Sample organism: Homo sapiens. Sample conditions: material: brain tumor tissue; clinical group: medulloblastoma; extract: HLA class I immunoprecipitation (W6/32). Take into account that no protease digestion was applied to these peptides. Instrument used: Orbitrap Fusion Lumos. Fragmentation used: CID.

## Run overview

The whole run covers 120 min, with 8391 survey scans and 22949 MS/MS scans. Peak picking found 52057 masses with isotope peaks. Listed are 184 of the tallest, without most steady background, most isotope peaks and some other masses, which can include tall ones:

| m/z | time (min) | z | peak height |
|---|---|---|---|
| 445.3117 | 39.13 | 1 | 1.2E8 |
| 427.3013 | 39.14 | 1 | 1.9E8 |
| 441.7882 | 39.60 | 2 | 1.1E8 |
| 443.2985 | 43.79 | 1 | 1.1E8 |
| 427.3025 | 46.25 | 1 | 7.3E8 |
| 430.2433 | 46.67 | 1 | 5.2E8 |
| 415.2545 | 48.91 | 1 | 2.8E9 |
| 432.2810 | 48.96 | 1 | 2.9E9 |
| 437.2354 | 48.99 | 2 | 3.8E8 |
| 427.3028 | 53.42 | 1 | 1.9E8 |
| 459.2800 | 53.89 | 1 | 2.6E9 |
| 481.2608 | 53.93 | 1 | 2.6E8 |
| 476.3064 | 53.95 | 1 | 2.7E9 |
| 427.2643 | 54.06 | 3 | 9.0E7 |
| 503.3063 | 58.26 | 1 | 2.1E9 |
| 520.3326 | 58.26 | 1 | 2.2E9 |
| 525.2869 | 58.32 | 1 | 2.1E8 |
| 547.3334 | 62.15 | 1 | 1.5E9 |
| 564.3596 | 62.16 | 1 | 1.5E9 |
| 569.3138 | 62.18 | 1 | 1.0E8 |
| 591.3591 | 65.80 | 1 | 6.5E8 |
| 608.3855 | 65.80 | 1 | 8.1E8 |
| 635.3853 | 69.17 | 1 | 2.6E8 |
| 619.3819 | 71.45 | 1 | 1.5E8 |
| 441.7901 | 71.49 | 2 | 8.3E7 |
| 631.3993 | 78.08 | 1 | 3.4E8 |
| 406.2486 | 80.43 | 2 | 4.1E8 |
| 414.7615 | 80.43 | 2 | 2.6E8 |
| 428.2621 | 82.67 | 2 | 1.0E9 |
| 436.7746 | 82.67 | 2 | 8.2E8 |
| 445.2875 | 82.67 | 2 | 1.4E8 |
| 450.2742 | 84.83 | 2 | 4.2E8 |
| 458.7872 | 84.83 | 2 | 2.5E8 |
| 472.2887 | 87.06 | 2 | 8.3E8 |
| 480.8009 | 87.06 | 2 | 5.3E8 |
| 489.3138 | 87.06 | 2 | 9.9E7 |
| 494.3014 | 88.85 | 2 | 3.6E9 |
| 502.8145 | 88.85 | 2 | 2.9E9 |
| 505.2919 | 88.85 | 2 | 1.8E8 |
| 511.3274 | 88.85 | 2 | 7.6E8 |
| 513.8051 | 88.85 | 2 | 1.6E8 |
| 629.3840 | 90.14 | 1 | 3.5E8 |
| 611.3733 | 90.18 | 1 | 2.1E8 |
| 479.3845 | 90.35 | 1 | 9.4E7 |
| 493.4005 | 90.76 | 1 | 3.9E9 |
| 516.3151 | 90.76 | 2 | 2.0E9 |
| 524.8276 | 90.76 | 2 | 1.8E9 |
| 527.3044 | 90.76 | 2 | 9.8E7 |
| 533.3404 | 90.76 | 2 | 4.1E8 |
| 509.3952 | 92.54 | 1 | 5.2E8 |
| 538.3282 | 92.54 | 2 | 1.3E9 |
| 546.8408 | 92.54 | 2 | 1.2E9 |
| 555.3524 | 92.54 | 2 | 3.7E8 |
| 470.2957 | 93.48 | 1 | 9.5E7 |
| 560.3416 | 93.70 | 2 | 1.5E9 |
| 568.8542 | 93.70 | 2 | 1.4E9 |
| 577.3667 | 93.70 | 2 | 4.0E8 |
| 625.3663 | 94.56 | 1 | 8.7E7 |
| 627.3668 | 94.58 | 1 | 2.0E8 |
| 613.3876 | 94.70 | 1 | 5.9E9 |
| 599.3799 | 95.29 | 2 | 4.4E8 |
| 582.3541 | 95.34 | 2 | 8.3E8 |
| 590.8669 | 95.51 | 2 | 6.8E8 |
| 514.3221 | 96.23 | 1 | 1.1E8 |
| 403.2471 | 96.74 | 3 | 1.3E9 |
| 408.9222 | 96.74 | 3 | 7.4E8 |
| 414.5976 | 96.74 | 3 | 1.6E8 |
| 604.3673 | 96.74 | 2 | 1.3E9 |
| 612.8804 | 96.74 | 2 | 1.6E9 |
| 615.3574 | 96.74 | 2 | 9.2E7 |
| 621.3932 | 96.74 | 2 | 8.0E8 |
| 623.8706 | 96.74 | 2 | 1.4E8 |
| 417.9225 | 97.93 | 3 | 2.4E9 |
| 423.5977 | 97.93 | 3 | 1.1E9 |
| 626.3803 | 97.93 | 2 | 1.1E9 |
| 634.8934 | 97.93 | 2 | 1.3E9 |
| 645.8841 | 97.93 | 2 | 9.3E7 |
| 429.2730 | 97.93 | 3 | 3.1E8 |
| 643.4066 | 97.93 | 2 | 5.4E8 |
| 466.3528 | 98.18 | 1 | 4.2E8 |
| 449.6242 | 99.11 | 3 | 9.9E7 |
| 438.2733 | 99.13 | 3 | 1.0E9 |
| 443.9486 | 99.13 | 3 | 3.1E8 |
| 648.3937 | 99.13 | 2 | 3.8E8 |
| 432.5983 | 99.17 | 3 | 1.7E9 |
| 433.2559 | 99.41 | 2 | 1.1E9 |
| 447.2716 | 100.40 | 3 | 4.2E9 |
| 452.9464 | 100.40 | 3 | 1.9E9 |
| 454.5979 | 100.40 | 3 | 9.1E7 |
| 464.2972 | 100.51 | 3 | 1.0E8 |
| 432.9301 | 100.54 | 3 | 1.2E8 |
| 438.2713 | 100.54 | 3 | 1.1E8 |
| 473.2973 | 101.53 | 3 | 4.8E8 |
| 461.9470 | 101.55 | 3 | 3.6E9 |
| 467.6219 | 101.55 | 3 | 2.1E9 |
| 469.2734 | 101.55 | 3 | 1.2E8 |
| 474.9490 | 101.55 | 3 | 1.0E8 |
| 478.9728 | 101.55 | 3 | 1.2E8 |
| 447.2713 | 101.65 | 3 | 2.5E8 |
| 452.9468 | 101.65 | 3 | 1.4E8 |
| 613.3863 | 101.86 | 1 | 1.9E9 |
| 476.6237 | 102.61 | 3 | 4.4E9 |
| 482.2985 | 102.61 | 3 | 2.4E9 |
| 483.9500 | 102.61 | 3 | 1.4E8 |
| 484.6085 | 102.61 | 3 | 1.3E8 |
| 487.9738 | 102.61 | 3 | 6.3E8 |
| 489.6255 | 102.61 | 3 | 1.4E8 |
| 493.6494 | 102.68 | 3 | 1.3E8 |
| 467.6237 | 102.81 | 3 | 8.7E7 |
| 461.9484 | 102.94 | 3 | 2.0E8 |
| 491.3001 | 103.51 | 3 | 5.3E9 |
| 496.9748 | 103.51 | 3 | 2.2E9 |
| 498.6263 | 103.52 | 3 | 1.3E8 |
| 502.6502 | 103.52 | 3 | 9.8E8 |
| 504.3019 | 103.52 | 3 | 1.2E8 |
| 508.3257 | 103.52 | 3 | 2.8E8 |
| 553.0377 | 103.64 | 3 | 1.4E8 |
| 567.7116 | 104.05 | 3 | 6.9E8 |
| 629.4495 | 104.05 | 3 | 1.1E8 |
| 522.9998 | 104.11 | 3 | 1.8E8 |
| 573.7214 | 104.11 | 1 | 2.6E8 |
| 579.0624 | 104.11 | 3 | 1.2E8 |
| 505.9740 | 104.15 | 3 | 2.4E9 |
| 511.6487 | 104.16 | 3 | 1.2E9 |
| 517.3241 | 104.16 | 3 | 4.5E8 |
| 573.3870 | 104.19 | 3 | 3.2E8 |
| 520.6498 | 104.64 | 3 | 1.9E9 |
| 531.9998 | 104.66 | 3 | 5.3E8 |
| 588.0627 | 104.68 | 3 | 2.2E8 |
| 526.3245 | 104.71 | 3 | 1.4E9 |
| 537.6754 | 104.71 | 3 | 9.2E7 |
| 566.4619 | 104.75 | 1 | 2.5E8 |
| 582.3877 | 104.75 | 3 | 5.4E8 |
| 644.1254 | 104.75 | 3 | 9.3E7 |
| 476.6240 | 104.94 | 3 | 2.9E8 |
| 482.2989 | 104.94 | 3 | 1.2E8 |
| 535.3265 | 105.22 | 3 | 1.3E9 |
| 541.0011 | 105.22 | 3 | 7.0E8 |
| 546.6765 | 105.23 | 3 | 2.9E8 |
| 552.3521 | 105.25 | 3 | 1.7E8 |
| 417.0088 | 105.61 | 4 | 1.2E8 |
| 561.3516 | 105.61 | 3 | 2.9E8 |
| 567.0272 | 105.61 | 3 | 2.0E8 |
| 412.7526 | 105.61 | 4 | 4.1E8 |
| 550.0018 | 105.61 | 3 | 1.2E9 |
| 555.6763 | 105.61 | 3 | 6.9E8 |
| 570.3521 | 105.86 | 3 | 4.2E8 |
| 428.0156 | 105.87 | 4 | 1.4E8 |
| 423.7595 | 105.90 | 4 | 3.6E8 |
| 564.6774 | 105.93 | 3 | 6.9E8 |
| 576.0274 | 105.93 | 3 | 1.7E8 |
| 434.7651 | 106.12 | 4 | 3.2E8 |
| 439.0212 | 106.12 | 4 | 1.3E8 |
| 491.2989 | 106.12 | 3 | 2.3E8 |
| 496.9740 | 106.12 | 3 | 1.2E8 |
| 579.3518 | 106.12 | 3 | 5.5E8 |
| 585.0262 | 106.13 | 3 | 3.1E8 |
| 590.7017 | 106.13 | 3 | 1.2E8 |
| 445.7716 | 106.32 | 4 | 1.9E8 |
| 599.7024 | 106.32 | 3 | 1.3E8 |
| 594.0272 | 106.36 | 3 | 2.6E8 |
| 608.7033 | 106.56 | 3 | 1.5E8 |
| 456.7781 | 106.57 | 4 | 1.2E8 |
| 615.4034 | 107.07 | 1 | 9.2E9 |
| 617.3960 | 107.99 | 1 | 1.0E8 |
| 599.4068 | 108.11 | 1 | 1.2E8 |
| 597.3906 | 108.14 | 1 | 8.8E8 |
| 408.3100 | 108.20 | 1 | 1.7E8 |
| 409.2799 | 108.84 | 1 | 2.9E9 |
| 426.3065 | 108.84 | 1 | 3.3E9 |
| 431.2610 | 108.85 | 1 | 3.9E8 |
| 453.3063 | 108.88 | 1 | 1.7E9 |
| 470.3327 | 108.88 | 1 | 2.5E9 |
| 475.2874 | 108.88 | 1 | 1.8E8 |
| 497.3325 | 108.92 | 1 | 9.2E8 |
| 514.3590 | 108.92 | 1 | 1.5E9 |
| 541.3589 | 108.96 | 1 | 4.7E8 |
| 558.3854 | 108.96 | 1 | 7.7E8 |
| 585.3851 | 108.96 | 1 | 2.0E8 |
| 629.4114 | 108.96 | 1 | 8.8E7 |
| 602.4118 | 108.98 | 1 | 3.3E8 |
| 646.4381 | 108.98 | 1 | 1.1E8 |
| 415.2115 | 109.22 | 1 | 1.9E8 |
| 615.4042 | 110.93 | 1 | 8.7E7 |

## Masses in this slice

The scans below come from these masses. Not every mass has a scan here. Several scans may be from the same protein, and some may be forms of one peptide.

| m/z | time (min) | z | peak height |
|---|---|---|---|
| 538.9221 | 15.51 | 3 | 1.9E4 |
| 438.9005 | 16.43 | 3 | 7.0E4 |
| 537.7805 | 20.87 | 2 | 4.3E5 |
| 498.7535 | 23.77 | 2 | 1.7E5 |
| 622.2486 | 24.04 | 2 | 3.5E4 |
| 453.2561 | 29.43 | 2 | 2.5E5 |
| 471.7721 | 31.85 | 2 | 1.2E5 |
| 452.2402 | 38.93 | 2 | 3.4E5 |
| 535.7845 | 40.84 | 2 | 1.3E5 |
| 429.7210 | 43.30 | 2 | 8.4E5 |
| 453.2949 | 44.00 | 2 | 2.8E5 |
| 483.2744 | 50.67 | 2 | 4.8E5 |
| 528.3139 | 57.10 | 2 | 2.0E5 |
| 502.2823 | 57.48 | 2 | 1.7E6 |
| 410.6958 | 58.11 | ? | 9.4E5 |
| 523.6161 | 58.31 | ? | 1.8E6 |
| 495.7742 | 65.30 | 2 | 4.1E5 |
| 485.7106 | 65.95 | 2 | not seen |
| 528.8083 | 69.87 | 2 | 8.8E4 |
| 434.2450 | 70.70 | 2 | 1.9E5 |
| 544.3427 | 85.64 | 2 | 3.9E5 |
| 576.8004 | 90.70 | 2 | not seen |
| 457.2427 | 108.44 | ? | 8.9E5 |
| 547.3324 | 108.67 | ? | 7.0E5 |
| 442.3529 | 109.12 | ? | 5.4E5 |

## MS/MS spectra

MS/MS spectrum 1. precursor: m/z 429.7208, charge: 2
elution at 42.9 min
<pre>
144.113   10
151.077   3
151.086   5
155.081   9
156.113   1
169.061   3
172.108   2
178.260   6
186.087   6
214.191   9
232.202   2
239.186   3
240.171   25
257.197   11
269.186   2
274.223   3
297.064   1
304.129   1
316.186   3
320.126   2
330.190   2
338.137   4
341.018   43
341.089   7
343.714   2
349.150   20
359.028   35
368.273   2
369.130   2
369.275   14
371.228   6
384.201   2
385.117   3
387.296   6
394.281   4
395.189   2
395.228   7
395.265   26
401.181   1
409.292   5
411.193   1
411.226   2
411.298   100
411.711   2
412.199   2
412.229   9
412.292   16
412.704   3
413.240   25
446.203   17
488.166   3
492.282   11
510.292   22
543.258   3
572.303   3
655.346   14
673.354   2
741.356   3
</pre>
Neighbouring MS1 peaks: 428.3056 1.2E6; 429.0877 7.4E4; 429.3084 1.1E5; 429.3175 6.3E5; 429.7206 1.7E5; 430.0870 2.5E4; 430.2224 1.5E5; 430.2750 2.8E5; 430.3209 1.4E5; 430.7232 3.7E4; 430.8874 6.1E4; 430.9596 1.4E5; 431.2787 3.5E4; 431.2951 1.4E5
Peptide: GQYPPPTV
ID confidence: 0.99
Lower-ranked matches: none
Source protein: Zinc finger MIZ domain-containing protein 1 (ZMIZ1, Q9ULJ6)
Fragment assignments: 169.061 -> b2-NH3, 186.087 -> b2, 316.186 -> y3, 349.150 -> b3, 395.228 -> y4-H2O, 413.240 -> y4, 446.203 -> b4, 492.282 -> y5-H2O, 510.292 -> y5, 543.258 -> b5, 655.346 -> y6-H2O, 673.354 -> y6, 741.356 -> b7

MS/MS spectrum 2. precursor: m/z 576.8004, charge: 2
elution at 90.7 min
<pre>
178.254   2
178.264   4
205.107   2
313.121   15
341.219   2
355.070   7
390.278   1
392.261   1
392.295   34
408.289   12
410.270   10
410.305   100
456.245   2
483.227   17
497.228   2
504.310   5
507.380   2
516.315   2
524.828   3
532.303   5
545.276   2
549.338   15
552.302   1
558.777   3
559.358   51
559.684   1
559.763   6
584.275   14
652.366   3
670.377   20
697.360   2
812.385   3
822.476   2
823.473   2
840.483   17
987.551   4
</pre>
Peptide: VQLDLTGIFM(ox)
ID confidence: 0.99
Lower-ranked matches: none
Source protein: Pre-mRNA-processing-splicing factor 8 (PRPF8, Q6P2Q9)
Fragment assignments: 313.121 -> y2, 341.219 -> b3, 456.245 -> b4, 483.227 -> y4, 552.302 -> b5-NH3, 584.275 -> y5, 652.366 -> b6-H2O, 670.377 -> b6, 697.360 -> y6, 812.385 -> y7, 822.476 -> b8-H2O, 840.483 -> b8, 987.551 -> b9

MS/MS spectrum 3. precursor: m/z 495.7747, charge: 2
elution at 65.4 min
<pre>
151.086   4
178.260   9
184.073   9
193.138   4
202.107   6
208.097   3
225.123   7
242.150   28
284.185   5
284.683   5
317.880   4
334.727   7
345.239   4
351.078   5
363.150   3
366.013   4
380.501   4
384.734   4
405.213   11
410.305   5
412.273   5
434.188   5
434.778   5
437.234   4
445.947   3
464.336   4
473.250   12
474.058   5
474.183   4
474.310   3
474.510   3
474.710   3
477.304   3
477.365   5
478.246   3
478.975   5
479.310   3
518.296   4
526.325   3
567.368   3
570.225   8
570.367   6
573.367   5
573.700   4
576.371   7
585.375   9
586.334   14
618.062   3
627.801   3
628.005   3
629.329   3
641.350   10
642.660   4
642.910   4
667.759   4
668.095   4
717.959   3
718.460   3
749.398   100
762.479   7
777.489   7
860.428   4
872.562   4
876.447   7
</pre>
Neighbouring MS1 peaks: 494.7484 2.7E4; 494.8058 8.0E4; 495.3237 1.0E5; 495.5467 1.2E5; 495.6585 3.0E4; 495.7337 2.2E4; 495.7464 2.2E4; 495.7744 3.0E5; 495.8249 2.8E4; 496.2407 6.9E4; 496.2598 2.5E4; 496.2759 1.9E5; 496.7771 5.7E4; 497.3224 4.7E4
Peptide: LQYIFAHV
ID confidence: 0.99
Lower-ranked matches: none
Source protein: Pre-mRNA-processing-splicing factor 8 (PRPF8, Q6P2Q9)
Fragment assignments: 225.123 -> b2-NH3, 242.150 -> b2, 405.213 -> b3, 437.234 -> b7²⁺, 473.250 -> y4, 518.296 -> b4, 586.334 -> y5, 749.398 -> y6, 860.428 -> y7-NH3

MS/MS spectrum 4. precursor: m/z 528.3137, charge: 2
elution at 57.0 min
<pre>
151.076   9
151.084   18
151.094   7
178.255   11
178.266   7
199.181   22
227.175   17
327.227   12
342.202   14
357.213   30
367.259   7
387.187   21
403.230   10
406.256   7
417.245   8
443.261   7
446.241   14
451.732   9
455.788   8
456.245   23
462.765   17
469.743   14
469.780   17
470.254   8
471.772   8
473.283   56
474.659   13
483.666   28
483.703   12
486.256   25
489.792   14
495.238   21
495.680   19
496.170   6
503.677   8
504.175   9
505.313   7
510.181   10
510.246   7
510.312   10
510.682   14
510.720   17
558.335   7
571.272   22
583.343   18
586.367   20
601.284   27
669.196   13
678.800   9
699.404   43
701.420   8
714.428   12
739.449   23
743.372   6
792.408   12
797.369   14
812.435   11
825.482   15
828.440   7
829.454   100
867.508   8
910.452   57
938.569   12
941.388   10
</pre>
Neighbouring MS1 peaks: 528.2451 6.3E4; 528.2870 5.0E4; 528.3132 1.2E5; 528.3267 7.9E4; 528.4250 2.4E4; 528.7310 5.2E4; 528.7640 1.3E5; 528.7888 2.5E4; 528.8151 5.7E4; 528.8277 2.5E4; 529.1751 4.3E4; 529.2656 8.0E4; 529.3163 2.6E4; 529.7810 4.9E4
Peptide: LLDQIRQGI
ID confidence: 0.99
Lower-ranked matches: none
Source protein: Actin nucleation-promoting factor WASL (WASL, O00401) (or a close relative)
Fragment assignments: 199.181 -> a2, 227.175 -> b2, 342.202 -> b3, 462.765 -> b8²⁺, 470.254 -> b4, 471.772 -> y8²⁺, 473.283 -> y4, 583.343 -> b5, 586.367 -> y5, 714.428 -> y6, 739.449 -> b6, 812.435 -> y7-NH3, 829.454 -> y7, 867.508 -> b7
Likely interfering peptide: NVELDPEIQ, 2+, precursor 528.76. Ions: 456.245 -> b4, 486.256 -> y4, 571.272 -> b5, 601.284 -> y5, 797.369 -> b7, 910.452 -> b8

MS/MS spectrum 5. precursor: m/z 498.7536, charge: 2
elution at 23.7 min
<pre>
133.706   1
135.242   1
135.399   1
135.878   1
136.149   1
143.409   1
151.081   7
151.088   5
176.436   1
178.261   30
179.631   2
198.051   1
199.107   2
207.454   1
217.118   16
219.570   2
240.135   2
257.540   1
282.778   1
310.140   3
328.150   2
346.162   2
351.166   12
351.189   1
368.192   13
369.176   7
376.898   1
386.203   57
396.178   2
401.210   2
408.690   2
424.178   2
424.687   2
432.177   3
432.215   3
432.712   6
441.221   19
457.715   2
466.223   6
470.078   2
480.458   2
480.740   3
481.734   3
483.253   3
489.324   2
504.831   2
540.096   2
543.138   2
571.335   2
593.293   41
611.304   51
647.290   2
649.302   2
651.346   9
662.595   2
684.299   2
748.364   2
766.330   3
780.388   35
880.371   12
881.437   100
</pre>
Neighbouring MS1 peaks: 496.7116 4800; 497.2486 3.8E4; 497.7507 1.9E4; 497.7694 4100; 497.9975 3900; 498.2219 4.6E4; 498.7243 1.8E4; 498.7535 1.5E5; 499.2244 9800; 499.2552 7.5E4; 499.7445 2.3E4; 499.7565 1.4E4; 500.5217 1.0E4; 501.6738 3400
Peptide: KEQPPAETP
ID confidence: 0.99
Lower-ranked matches: none
Source protein: MAP7 domain-containing protein 1 (MAP7D1, Q3KQU3)
Fragment assignments: 199.107 -> y2-H2O, 217.118 -> y2, 240.135 -> b2-H2O, 328.150 -> y3-H2O, 346.162 -> y3, 368.192 -> b3-H2O, 369.176 -> b3-NH3, 386.203 -> b3, 432.215 -> b8-H2O²⁺, 432.712 -> b8-NH3²⁺, 441.221 -> b8²⁺, 483.253 -> b4, 593.293 -> y6-H2O, 611.304 -> y6, 651.346 -> b6, 780.388 -> b7, 881.437 -> b8

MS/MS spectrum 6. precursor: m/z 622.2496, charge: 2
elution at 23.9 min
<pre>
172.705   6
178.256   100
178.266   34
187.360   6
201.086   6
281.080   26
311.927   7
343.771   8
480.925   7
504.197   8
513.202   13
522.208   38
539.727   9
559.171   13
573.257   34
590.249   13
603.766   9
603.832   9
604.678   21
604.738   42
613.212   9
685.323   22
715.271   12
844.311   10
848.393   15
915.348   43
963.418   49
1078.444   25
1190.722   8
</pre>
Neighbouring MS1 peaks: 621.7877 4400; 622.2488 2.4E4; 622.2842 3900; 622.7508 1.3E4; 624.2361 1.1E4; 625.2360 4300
Peptide: AEQAERYDDM(ox)
ID confidence: 0.99
Lower-ranked matches: none
Source protein: 14-3-3 protein eta (YWHAH, Q04917) (or a close relative)
Fragment assignments: 201.086 -> b2, 281.080 -> y2, 513.202 -> y8-H2O²⁺, 522.208 -> y8²⁺, 539.727 -> b9²⁺, 559.171 -> y4, 590.249 -> p-CH4SO²⁺, 685.323 -> b6, 715.271 -> y5, 844.311 -> y6, 848.393 -> b7, 915.348 -> y7, 963.418 -> b8, 1078.444 -> b9

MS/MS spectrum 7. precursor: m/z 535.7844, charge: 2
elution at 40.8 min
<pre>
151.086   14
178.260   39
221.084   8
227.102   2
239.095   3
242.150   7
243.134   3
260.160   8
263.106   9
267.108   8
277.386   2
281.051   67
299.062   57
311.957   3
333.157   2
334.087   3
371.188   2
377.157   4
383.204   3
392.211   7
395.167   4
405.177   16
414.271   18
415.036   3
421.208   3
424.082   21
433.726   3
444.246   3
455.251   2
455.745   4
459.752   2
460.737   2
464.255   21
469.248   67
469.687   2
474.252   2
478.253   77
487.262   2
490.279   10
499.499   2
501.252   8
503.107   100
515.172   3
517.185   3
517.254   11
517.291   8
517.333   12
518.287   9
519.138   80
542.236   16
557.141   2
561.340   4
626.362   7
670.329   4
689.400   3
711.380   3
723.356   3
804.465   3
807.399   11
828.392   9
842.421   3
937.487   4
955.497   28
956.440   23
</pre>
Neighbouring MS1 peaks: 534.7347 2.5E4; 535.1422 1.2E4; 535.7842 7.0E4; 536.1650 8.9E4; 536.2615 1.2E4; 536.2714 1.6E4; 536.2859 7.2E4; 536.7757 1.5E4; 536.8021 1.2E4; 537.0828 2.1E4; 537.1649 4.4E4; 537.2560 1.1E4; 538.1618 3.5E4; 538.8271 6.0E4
Peptide: HEQFKATLP
ID confidence: 0.99
Lower-ranked matches: none
Source protein: Alpha-actinin-1 (ACTN1, P12814) (or a close relative)
Fragment assignments: 263.106 -> b4-NH3²⁺, 267.108 -> b2, 371.188 -> b6²⁺, 377.157 -> b3-H2O, 395.167 -> b3, 405.177 -> internal EQF, 414.271 -> internal KATL, 469.248 -> b8-H2O²⁺, 478.253 -> b8²⁺, 542.236 -> b4, 670.329 -> b5, 723.356 -> b6-H2O, 804.465 -> y7, 842.421 -> b7, 937.487 -> b8-H2O, 955.497 -> b8

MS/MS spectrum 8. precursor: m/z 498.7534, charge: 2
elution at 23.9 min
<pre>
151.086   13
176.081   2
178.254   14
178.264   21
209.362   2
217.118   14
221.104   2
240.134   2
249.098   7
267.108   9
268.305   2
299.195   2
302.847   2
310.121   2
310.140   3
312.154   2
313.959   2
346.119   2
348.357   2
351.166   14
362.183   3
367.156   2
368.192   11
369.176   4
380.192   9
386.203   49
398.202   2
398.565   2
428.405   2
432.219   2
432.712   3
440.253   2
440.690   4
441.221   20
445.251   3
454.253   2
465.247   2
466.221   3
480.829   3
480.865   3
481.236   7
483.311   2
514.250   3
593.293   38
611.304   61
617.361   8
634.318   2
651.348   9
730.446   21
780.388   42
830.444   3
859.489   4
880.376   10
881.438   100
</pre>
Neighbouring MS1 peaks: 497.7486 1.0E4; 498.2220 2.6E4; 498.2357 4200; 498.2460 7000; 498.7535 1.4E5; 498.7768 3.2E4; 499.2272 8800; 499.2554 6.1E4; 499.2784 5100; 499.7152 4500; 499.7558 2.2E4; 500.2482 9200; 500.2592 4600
The same precursor as scan 5 and at about the same time. Recurring here: that scan's b3, b6, b7, b8, b8²⁺, y2 and y6.
Peptide: KEQPPAETP
ID confidence: 0.99
Lower-ranked matches: none
Source protein: MAP7 domain-containing protein 1 (MAP7D1, Q3KQU3)
Fragment assignments: 217.118 -> y2, 240.134 -> b2-H2O, 368.192 -> b3-H2O, 369.176 -> b3-NH3, 386.203 -> b3, 432.219 -> b8-H2O²⁺, 432.712 -> b8-NH3²⁺, 441.221 -> b8²⁺, 465.247 -> b4-H2O, 514.250 -> y5, 593.293 -> y6-H2O, 611.304 -> y6, 634.318 -> b6-NH3, 651.348 -> b6, 780.388 -> b7, 881.438 -> b8

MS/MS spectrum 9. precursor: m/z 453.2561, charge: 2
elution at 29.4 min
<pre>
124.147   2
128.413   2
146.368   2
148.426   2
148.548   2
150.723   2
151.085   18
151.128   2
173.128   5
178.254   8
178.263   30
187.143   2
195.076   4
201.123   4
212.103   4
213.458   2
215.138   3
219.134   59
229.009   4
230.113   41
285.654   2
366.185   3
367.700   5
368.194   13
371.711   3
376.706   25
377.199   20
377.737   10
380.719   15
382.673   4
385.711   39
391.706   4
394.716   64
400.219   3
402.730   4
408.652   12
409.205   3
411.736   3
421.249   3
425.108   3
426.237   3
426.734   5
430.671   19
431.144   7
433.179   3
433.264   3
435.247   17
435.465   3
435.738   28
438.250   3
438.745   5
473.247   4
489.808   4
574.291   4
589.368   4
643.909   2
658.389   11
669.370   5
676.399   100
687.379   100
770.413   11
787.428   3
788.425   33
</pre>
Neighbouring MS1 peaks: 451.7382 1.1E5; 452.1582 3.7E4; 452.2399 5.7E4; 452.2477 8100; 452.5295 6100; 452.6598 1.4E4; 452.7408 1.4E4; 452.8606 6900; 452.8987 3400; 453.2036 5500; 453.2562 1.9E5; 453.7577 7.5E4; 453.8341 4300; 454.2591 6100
Peptide: TQSRTITV
ID confidence: 0.99
Lower-ranked matches: none
Source protein: Neuroblast differentiation-associated protein AHNAK (AHNAK, Q09666)
Fragment assignments: 187.143 -> internal TI-CO, 201.123 -> y2-H2O, 212.103 -> b2-H2O, 215.138 -> internal TI, 219.134 -> y2, 230.113 -> b2, 385.711 -> b7-H2O²⁺, 394.716 -> b7²⁺, 402.730 -> y7²⁺, 433.264 -> y4, 473.247 -> b4, 574.291 -> b5, 589.368 -> y5, 658.389 -> y6-H2O, 669.370 -> b6-H2O, 676.399 -> y6, 687.379 -> b6, 770.413 -> b7-H2O, 787.428 -> y7-NH3, 788.425 -> b7

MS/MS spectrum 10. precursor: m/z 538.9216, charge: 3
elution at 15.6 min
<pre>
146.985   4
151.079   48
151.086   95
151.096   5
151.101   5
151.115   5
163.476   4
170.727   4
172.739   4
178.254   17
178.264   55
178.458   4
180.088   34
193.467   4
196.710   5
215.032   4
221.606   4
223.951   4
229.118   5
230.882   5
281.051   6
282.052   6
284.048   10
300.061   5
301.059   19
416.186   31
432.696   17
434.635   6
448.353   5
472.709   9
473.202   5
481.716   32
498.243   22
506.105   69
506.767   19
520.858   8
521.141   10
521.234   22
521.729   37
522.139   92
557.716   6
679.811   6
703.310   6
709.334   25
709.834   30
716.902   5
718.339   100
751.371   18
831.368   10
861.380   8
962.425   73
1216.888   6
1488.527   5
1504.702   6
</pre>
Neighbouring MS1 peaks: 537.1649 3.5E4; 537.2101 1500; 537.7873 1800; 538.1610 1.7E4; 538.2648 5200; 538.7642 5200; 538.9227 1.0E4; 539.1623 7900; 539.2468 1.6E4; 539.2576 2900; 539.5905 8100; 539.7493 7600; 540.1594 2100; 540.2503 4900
Peptide: unassigned

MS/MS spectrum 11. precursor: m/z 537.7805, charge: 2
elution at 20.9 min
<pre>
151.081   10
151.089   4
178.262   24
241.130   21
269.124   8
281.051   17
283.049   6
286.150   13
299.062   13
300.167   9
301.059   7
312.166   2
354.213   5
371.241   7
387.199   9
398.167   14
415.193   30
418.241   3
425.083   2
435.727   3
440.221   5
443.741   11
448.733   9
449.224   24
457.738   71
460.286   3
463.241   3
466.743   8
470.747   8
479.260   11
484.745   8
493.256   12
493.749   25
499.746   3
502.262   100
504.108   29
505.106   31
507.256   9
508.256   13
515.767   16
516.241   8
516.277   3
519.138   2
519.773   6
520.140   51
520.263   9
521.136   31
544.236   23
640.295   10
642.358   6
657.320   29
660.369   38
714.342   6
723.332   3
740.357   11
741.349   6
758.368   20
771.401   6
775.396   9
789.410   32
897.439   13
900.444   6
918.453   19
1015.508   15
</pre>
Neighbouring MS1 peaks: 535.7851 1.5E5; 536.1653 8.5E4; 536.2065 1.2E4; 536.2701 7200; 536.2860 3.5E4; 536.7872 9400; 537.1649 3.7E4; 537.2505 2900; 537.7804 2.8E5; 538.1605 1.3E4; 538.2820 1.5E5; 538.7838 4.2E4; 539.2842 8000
Peptide: REEELTRAA
ID confidence: 0.99
Lower-ranked matches: none
Source protein: Mitogen-activated protein kinase kinase kinase 11 (MAP3K11, Q16584) (or a close relative)
Fragment assignments: 269.124 -> b2-NH3, 286.150 -> b2, 300.167 -> y3-NH3, 371.241 -> internal LTR, 387.199 -> a3, 398.167 -> b3-NH3, 415.193 -> b3, 418.241 -> y4, 448.733 -> b7-H2O²⁺, 449.224 -> b7-NH3²⁺, 457.738 -> b7²⁺, 484.745 -> b8-NH3²⁺, 493.256 -> b8²⁺, 516.241 -> a4, 544.236 -> b4, 640.295 -> b5-NH3, 642.358 -> y6-H2O, 657.320 -> b5, 660.369 -> y6, 740.357 -> b6-H2O, 758.368 -> b6, 771.401 -> y7-H2O, 789.410 -> y7, 897.439 -> b7-NH3, 900.444 -> y8-H2O, 918.453 -> y8

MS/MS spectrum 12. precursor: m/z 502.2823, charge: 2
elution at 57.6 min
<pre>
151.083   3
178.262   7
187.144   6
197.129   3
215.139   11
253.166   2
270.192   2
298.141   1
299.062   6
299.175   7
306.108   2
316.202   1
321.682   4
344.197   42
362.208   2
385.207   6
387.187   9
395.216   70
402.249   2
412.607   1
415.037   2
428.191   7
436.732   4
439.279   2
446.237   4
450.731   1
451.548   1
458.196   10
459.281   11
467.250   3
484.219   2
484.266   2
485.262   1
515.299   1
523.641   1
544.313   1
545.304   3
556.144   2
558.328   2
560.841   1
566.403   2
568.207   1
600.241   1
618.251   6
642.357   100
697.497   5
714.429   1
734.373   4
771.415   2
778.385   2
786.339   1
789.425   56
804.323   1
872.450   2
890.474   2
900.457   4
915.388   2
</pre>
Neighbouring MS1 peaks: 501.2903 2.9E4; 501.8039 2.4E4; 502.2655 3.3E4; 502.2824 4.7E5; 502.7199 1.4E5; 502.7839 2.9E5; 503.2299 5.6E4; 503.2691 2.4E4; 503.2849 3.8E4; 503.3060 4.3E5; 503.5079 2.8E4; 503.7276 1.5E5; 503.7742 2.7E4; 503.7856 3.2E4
Peptide: LTFPVRDGV
ID confidence: 0.99
Lower-ranked matches: none
Source protein: Zinc finger MIZ domain-containing protein 1 (ZMIZ1, Q9ULJ6) (or a close relative)
Fragment assignments: 187.144 -> a2, 197.129 -> b2-H2O, 215.139 -> b2, 321.682 -> y6²⁺, 344.197 -> b3-H2O, 362.208 -> b3, 395.216 -> y7²⁺, 436.732 -> y8-H2O²⁺, 446.237 -> y4, 545.304 -> y5, 558.328 -> b5, 642.357 -> y6, 714.429 -> b6, 771.415 -> y7-H2O, 789.425 -> y7, 890.474 -> y8

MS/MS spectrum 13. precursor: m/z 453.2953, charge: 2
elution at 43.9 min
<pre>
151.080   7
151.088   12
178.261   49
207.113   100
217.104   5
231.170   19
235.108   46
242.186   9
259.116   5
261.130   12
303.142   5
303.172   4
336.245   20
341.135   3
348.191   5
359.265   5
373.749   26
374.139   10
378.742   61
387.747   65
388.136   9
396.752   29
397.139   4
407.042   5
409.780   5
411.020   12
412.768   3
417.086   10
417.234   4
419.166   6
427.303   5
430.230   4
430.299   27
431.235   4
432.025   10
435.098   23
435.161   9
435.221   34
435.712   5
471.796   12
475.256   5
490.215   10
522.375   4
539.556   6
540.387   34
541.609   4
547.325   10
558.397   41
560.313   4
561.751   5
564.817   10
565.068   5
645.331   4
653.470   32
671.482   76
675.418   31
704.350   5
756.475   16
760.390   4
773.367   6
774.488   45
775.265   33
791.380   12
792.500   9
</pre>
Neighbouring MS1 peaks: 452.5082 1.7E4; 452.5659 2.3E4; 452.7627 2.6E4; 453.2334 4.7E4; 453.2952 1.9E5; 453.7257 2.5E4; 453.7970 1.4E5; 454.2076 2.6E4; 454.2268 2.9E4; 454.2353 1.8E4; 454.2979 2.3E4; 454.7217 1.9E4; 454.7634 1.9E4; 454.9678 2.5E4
Peptide: SFLKAKVI
ID confidence: 0.99
Lower-ranked matches: none
Source protein: RNA-binding protein 42 (RBM42, Q9BTD8)
Fragment assignments: 207.113 -> a2, 231.170 -> y2, 235.108 -> b2, 242.186 -> internal LK, 336.245 -> y6²⁺, 348.191 -> b3, 359.265 -> y3, 378.742 -> b7-H2O²⁺, 387.747 -> b7²⁺, 409.780 -> y7²⁺, 427.303 -> internal KAKV, 430.299 -> y4, 547.325 -> b5, 558.397 -> y5, 671.482 -> y6, 675.418 -> b6, 756.475 -> b7-H2O, 774.488 -> b7

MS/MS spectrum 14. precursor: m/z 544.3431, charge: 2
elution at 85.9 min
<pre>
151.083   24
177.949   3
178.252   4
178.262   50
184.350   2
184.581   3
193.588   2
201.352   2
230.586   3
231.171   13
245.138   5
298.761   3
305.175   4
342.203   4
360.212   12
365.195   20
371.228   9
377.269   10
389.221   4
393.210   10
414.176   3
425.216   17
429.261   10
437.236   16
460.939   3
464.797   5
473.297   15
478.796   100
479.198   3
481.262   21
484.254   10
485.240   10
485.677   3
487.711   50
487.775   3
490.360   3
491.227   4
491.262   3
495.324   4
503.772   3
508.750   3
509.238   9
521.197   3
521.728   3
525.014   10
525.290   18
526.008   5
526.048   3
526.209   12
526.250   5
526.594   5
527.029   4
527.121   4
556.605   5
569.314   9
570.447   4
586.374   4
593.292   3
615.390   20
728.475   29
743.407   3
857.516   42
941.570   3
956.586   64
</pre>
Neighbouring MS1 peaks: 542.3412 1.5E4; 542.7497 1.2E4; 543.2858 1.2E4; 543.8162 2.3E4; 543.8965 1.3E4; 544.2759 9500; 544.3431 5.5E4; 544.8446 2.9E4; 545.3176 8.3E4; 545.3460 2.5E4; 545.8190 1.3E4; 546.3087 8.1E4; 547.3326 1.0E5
Peptide: KLM(ox)LLLEVI
ID confidence: 0.99
Lower-ranked matches: none
Source protein: Alpha-actinin-1 (ACTN1, P12814) (or a close relative)
Fragment assignments: 231.171 -> y2, 342.203 -> y3-H2O, 360.212 -> y3, 389.221 -> b3, 429.261 -> b7²⁺, 473.297 -> y4, 478.796 -> b8²⁺, 615.390 -> b5, 728.475 -> b6, 857.516 -> b7, 941.570 -> y8-H2O, 956.586 -> b8

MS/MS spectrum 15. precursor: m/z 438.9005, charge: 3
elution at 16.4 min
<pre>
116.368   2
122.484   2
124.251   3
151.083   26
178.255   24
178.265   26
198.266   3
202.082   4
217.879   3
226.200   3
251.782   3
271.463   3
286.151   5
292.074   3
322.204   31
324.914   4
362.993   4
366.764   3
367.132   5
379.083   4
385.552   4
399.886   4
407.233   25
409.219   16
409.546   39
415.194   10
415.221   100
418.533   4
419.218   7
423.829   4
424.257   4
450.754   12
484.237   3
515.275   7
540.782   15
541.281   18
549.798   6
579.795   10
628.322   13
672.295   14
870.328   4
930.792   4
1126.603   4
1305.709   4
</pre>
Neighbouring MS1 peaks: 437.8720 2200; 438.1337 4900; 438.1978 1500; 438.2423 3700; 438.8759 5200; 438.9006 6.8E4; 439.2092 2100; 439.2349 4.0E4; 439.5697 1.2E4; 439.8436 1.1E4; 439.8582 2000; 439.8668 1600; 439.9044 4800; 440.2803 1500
Peptide: REEQERRLQA
ID confidence: 0.90
Lower-ranked matches: none
Source protein: MAP7 domain-containing protein 1 (MAP7D1, Q3KQU3)
Fragment assignments: 286.151 -> b2, 322.204 -> y5²⁺, 415.194 -> b3, 450.754 -> y7²⁺, 484.237 -> b7-NH3²⁺, 515.275 -> y8²⁺, 540.782 -> b8-NH3²⁺, 541.281 -> b8-NH3²⁺ iso1, 579.795 -> y9²⁺, 672.295 -> b5

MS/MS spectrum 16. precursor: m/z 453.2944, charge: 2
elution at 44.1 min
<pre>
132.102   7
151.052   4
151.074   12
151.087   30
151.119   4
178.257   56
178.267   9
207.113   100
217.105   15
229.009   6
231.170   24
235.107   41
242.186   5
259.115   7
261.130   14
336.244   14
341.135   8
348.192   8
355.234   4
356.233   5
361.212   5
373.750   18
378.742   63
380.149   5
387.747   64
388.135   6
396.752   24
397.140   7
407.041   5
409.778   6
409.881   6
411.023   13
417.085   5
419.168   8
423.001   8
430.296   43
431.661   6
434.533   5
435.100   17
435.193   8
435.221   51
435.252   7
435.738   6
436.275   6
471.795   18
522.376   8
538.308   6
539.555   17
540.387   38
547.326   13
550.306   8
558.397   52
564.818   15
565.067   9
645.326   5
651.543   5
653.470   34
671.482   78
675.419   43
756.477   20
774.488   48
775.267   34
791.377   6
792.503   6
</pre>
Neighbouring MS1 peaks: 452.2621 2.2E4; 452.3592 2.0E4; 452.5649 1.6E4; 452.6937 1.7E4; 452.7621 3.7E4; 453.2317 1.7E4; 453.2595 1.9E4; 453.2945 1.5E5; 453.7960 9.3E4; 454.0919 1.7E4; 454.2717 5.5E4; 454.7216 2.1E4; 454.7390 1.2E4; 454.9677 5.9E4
The same precursor as scan 13 and at about the same time. The peaks in common include scan 13's b6, b7, b7²⁺, y2, y5, y6, y6²⁺ and y7²⁺.
Peptide: SFLKAKVI
ID confidence: 0.98
Lower-ranked matches: none
Source protein: RNA-binding protein 42 (RBM42, Q9BTD8)
Fragment assignments: 132.102 -> y1, 207.113 -> a2, 231.170 -> y2, 235.107 -> b2, 242.186 -> internal LK, 336.244 -> y6²⁺, 348.192 -> b3, 378.742 -> b7-H2O²⁺, 387.747 -> b7²⁺, 409.778 -> y7²⁺, 547.326 -> b5, 558.397 -> y5, 671.482 -> y6, 675.419 -> b6, 756.477 -> b7-H2O, 774.488 -> b7

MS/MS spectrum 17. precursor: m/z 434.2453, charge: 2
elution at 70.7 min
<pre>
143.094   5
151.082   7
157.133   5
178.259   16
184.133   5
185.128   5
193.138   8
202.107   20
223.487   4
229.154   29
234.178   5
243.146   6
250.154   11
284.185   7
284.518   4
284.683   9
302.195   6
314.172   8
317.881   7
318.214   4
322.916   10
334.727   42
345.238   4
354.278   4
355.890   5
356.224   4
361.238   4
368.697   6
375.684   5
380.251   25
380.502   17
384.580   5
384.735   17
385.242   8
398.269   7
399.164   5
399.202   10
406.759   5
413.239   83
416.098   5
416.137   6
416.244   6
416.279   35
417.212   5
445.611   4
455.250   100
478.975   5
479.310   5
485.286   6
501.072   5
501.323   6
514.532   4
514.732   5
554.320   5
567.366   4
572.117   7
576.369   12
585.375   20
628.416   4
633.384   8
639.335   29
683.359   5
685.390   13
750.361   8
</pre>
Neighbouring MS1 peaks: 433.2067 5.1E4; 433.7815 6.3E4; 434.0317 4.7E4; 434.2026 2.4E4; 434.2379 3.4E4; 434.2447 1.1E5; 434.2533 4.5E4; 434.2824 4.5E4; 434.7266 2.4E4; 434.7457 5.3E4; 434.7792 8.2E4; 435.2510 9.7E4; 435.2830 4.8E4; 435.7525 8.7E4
Peptide: ALEVPEPL
ID confidence: 0.98
Lower-ranked matches: none
Source protein: RNA-binding protein 42 (RBM42, Q9BTD8)
Fragment assignments: 157.133 -> a2, 185.128 -> b2, 229.154 -> y2, 314.172 -> b3, 385.242 -> a4, 413.239 -> b4, 455.250 -> y4, 554.320 -> y5, 639.335 -> b6, 683.359 -> y6

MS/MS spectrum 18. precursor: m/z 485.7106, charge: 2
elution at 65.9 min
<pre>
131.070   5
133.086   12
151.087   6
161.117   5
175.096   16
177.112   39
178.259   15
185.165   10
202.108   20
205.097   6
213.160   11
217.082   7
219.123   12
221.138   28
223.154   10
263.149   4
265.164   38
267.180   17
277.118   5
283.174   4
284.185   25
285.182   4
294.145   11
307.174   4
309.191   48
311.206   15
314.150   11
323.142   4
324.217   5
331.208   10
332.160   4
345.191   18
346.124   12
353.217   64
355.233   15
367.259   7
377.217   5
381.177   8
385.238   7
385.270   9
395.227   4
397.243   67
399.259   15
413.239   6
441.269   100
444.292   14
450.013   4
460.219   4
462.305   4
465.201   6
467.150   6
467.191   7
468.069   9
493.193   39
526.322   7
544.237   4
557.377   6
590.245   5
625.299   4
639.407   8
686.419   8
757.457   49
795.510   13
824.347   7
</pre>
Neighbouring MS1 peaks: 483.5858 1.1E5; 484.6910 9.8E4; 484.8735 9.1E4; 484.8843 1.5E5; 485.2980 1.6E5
Peptide: SEEFPSFGA
ID confidence: 0.90
Lower-ranked matches: none
Source protein: Vigilin (HDLBP, Q00341)
Fragment assignments: 217.082 -> b2, 294.145 -> y3, 346.124 -> b3, 381.177 -> y4, 460.219 -> y5-H2O, 465.201 -> a4, 493.193 -> b4, 590.245 -> b5, 625.299 -> y6, 824.347 -> b7

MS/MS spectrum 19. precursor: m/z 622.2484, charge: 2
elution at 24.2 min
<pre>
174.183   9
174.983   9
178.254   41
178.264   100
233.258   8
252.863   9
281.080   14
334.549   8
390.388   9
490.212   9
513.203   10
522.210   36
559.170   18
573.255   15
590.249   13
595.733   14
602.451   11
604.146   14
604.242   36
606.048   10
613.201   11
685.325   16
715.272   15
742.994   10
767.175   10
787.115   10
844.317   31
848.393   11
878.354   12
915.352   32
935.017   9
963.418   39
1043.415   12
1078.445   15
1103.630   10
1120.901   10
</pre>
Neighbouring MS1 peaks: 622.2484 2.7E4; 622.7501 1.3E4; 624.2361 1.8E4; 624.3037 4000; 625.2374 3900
The same precursor as scan 6 and at about the same time. Shared peaks include scan 6's b8, b9, y2, y4, y5, y6, y7 and y8²⁺.
Peptide: AEQAERYDDM(ox)
ID confidence: 0.99
Lower-ranked matches: none
Source protein: 14-3-3 protein eta (YWHAH, Q04917) (or a close relative)
Fragment assignments: 281.080 -> y2, 490.212 -> y8-CH4SO²⁺, 513.203 -> y8-H2O²⁺, 522.210 -> y8²⁺, 559.170 -> y4, 590.249 -> p-CH4SO²⁺, 685.325 -> b6, 715.272 -> y5, 844.317 -> y6, 848.393 -> b7, 915.352 -> y7, 963.418 -> b8, 1043.415 -> y8, 1078.445 -> b9

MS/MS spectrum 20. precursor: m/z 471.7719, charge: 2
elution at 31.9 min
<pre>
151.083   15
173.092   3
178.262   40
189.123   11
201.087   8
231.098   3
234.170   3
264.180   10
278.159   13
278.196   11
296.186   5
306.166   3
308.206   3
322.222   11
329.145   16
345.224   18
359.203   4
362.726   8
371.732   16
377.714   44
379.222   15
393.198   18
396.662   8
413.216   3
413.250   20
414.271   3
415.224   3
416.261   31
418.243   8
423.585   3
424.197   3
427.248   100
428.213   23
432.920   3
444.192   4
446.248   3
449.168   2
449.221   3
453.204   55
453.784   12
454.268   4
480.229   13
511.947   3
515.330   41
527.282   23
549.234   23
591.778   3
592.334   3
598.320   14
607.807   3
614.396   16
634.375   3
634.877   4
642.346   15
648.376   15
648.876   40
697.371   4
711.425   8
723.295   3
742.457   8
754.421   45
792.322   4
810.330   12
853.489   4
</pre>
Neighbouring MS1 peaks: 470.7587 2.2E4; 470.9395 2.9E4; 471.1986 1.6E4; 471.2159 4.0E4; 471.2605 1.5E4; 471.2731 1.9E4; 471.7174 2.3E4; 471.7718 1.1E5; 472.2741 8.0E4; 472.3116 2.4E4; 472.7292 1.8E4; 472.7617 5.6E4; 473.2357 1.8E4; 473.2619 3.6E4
Peptide: AEQVVARVA
ID confidence: 0.99
Lower-ranked matches: none
Source protein: Semaphorin-4C (SEMA4C, Q9C0C4)
Fragment assignments: 173.092 -> a2, 189.123 -> y2, 201.087 -> b2, 329.145 -> b3, 345.224 -> y3, 371.732 -> y7²⁺, 377.714 -> b7²⁺, 416.261 -> y4, 418.243 -> b8-H2O²⁺, 427.248 -> b8²⁺, 428.213 -> b4, 515.330 -> y5, 527.282 -> b5, 598.320 -> b6, 614.396 -> y6, 742.457 -> y7, 754.421 -> b7, 853.489 -> b8
Likely interfering peptide: M(ox)ATAASSSSL, 2+, precursor 471.22. Ions: 306.166 -> y3, 393.198 -> y4, 480.229 -> y5, 549.234 -> b6, 723.295 -> b8, 810.330 -> b9

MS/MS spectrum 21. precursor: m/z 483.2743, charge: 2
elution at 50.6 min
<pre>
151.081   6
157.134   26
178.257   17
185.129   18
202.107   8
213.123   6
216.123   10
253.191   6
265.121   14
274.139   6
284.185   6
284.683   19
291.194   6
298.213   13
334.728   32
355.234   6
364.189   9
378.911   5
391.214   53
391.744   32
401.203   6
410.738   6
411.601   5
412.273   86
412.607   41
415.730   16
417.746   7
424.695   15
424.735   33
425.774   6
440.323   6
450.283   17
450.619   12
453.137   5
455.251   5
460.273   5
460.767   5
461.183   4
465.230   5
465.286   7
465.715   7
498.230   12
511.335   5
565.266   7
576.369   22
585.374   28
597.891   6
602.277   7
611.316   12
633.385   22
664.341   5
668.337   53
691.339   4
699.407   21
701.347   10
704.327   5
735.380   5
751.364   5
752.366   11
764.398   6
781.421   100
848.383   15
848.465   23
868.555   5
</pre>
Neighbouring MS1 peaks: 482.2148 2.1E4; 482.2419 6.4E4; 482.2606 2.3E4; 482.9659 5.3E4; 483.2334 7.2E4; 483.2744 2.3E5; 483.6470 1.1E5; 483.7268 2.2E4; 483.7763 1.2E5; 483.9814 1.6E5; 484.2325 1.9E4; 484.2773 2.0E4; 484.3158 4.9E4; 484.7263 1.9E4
Peptide: AILGIHNEV
ID confidence: 0.99
Lower-ranked matches: none
Source protein: Alpha-actinin-1 (ACTN1, P12814)
Fragment assignments: 157.134 -> a2, 185.129 -> b2, 298.213 -> b3, 355.234 -> b4, 391.214 -> y7²⁺, 415.730 -> b8-H2O²⁺, 424.735 -> b8²⁺, 498.230 -> y4, 611.316 -> y5, 668.337 -> y6, 764.398 -> y7-NH3, 781.421 -> y7, 848.465 -> b8
Likely interfering peptide: ALDTSNVM(ox)V, 2+, precursor 483.23. Ions: 265.121 -> y2, 364.189 -> y3, 401.203 -> b4, 565.266 -> y5, 602.277 -> b6, 701.347 -> b7, 848.383 -> b8

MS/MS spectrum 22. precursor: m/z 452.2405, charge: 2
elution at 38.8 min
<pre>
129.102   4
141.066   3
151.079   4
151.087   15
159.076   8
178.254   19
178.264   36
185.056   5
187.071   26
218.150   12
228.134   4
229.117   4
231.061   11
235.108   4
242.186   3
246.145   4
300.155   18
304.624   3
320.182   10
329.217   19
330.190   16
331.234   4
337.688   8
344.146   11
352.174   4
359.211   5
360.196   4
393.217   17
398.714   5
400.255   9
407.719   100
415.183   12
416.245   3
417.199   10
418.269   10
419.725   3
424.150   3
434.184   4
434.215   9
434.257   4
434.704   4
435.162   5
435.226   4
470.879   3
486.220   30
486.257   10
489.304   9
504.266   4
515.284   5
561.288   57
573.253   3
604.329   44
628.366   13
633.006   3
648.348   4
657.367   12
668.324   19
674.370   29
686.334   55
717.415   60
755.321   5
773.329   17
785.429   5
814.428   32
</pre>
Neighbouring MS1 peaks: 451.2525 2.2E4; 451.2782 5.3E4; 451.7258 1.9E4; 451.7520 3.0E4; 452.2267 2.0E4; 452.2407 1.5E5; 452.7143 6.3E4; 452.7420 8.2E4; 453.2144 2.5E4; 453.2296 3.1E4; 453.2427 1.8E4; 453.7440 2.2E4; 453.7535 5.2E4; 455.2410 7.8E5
Peptide: GEIDASLKA
ID confidence: 0.99
Lower-ranked matches: none
Source protein: Neuroblast differentiation-associated protein AHNAK (AHNAK, Q09666)
Fragment assignments: 159.076 -> a2, 187.071 -> b2, 218.150 -> y2, 229.117 -> internal ID, 242.186 -> internal LK, 300.155 -> b3, 329.217 -> internal SLK, 331.234 -> y3, 359.211 -> y7²⁺, 398.714 -> b8-H2O²⁺, 400.255 -> y4-H2O, 407.719 -> b8²⁺, 415.183 -> b4, 418.269 -> y4, 486.220 -> b5, 489.304 -> y5, 573.253 -> b6, 604.329 -> y6, 668.324 -> b7-H2O, 686.334 -> b7, 717.415 -> y7, 814.428 -> b8

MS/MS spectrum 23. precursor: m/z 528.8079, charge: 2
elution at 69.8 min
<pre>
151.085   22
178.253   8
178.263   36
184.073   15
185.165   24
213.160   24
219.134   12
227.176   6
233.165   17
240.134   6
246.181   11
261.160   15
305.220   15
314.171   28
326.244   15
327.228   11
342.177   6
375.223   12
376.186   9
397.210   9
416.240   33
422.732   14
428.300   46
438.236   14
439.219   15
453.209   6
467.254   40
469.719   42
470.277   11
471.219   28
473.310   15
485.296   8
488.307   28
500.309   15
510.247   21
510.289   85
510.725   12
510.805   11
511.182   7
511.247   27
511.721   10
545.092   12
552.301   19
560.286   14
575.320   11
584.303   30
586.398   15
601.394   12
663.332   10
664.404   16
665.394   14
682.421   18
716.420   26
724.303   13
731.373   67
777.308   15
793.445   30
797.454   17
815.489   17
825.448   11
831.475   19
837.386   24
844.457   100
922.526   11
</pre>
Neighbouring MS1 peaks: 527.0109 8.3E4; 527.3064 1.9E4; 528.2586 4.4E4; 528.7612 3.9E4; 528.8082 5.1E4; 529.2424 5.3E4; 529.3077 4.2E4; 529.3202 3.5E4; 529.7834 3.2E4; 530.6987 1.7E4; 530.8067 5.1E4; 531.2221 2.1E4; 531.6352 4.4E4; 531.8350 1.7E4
Peptide: VLLFIEHSV
ID confidence: 0.95
Lower-ranked matches: none
Source protein: Lysosomal-associated transmembrane protein 5 (LAPTM5, Q13571)
Fragment assignments: 185.165 -> a2, 213.160 -> b2, 326.244 -> b3, 342.177 -> y3, 422.732 -> y7²⁺, 453.209 -> y4-H2O, 471.219 -> y4, 473.310 -> b4, 584.303 -> y5, 586.398 -> b5, 731.373 -> y6, 844.457 -> y7
Likely interfering peptide: QLVDIIEKV, 2+, precursor 528.82. Ions: 246.181 -> y2, 375.223 -> y3, 488.307 -> y4, 601.394 -> y5, 716.420 -> y6, 815.489 -> y7

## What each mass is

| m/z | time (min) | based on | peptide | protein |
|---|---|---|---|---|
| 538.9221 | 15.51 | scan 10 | unknown | - |
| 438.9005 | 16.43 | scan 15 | REEQERRLQA | MAP7D1 |
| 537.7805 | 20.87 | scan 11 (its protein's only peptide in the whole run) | REEELTRAA | MAP3K11 (or a close relative) (rests on one peptide) |
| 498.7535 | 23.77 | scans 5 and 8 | KEQPPAETP | MAP7D1 |
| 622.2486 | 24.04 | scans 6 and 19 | AEQAERYDDM(ox) | YWHAH (or a close relative) |
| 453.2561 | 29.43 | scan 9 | TQSRTITV | AHNAK |
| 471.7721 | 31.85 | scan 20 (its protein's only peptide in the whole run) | AEQVVARVA | SEMA4C (rests on one peptide) |
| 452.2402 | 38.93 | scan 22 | GEIDASLKA | AHNAK |
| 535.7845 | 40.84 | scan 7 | HEQFKATLP | ACTN1 (or a close relative) |
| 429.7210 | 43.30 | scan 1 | GQYPPPTV | ZMIZ1 |
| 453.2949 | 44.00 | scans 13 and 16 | SFLKAKVI | RBM42 |
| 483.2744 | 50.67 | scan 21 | AILGIHNEV | ACTN1 |
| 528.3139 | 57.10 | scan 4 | LLDQIRQGI | WASL (or a close relative) |
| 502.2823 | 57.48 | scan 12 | LTFPVRDGV | ZMIZ1 (or a close relative) |
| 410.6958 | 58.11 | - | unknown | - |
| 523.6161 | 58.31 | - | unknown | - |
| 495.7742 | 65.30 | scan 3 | LQYIFAHV | PRPF8 |
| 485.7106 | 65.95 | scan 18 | SEEFPSFGA | HDLBP |
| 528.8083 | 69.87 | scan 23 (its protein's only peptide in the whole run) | VLLFIEHSV | LAPTM5 (rests on one peptide) |
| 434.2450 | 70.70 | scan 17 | ALEVPEPL | RBM42 |
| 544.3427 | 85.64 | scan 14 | KLM(ox)LLLEVI | ACTN1 (or a close relative) |
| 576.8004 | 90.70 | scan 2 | VQLDLTGIFM(ox) | PRPF8 |
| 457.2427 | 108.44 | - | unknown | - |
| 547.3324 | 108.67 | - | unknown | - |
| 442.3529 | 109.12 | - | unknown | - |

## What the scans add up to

- Scans 1 and 12: 2 peptides of Zinc finger MIZ domain-containing protein 1 (ZMIZ1, Q9ULJ6). These scans cover residues 457-464 and 564-572 of its 1067 residues. 1 of the peptides could also come from a close relative.
- Scans 2 and 3: 2 peptides of Pre-mRNA-processing-splicing factor 8 (PRPF8, Q6P2Q9). These scans cover residues 578-585 and 1553-1562 of its 2335 residues.
- Scans 5, 8 and 15: 2 peptides of MAP7 domain-containing protein 1 (MAP7D1, Q3KQU3). These scans cover residues 560-568 and 616-625 of its 841 residues.
- Scans 7, 14 and 21: 3 peptides of Alpha-actinin-1 (ACTN1, P12814). These scans cover residues 64-72, 551-559 and 567-575 of its 892 residues. 2 of the peptides could also come from a close relative.
- Scans 9 and 22: 2 peptides of Neuroblast differentiation-associated protein AHNAK (AHNAK, Q09666). These scans cover residues 146-153 and 5049-5057 of its 5890 residues.
- Scans 13, 16 and 17: 2 peptides of RNA-binding protein 42 (RBM42, Q9BTD8). These scans cover residues 337-344 and 406-413 of its 480 residues.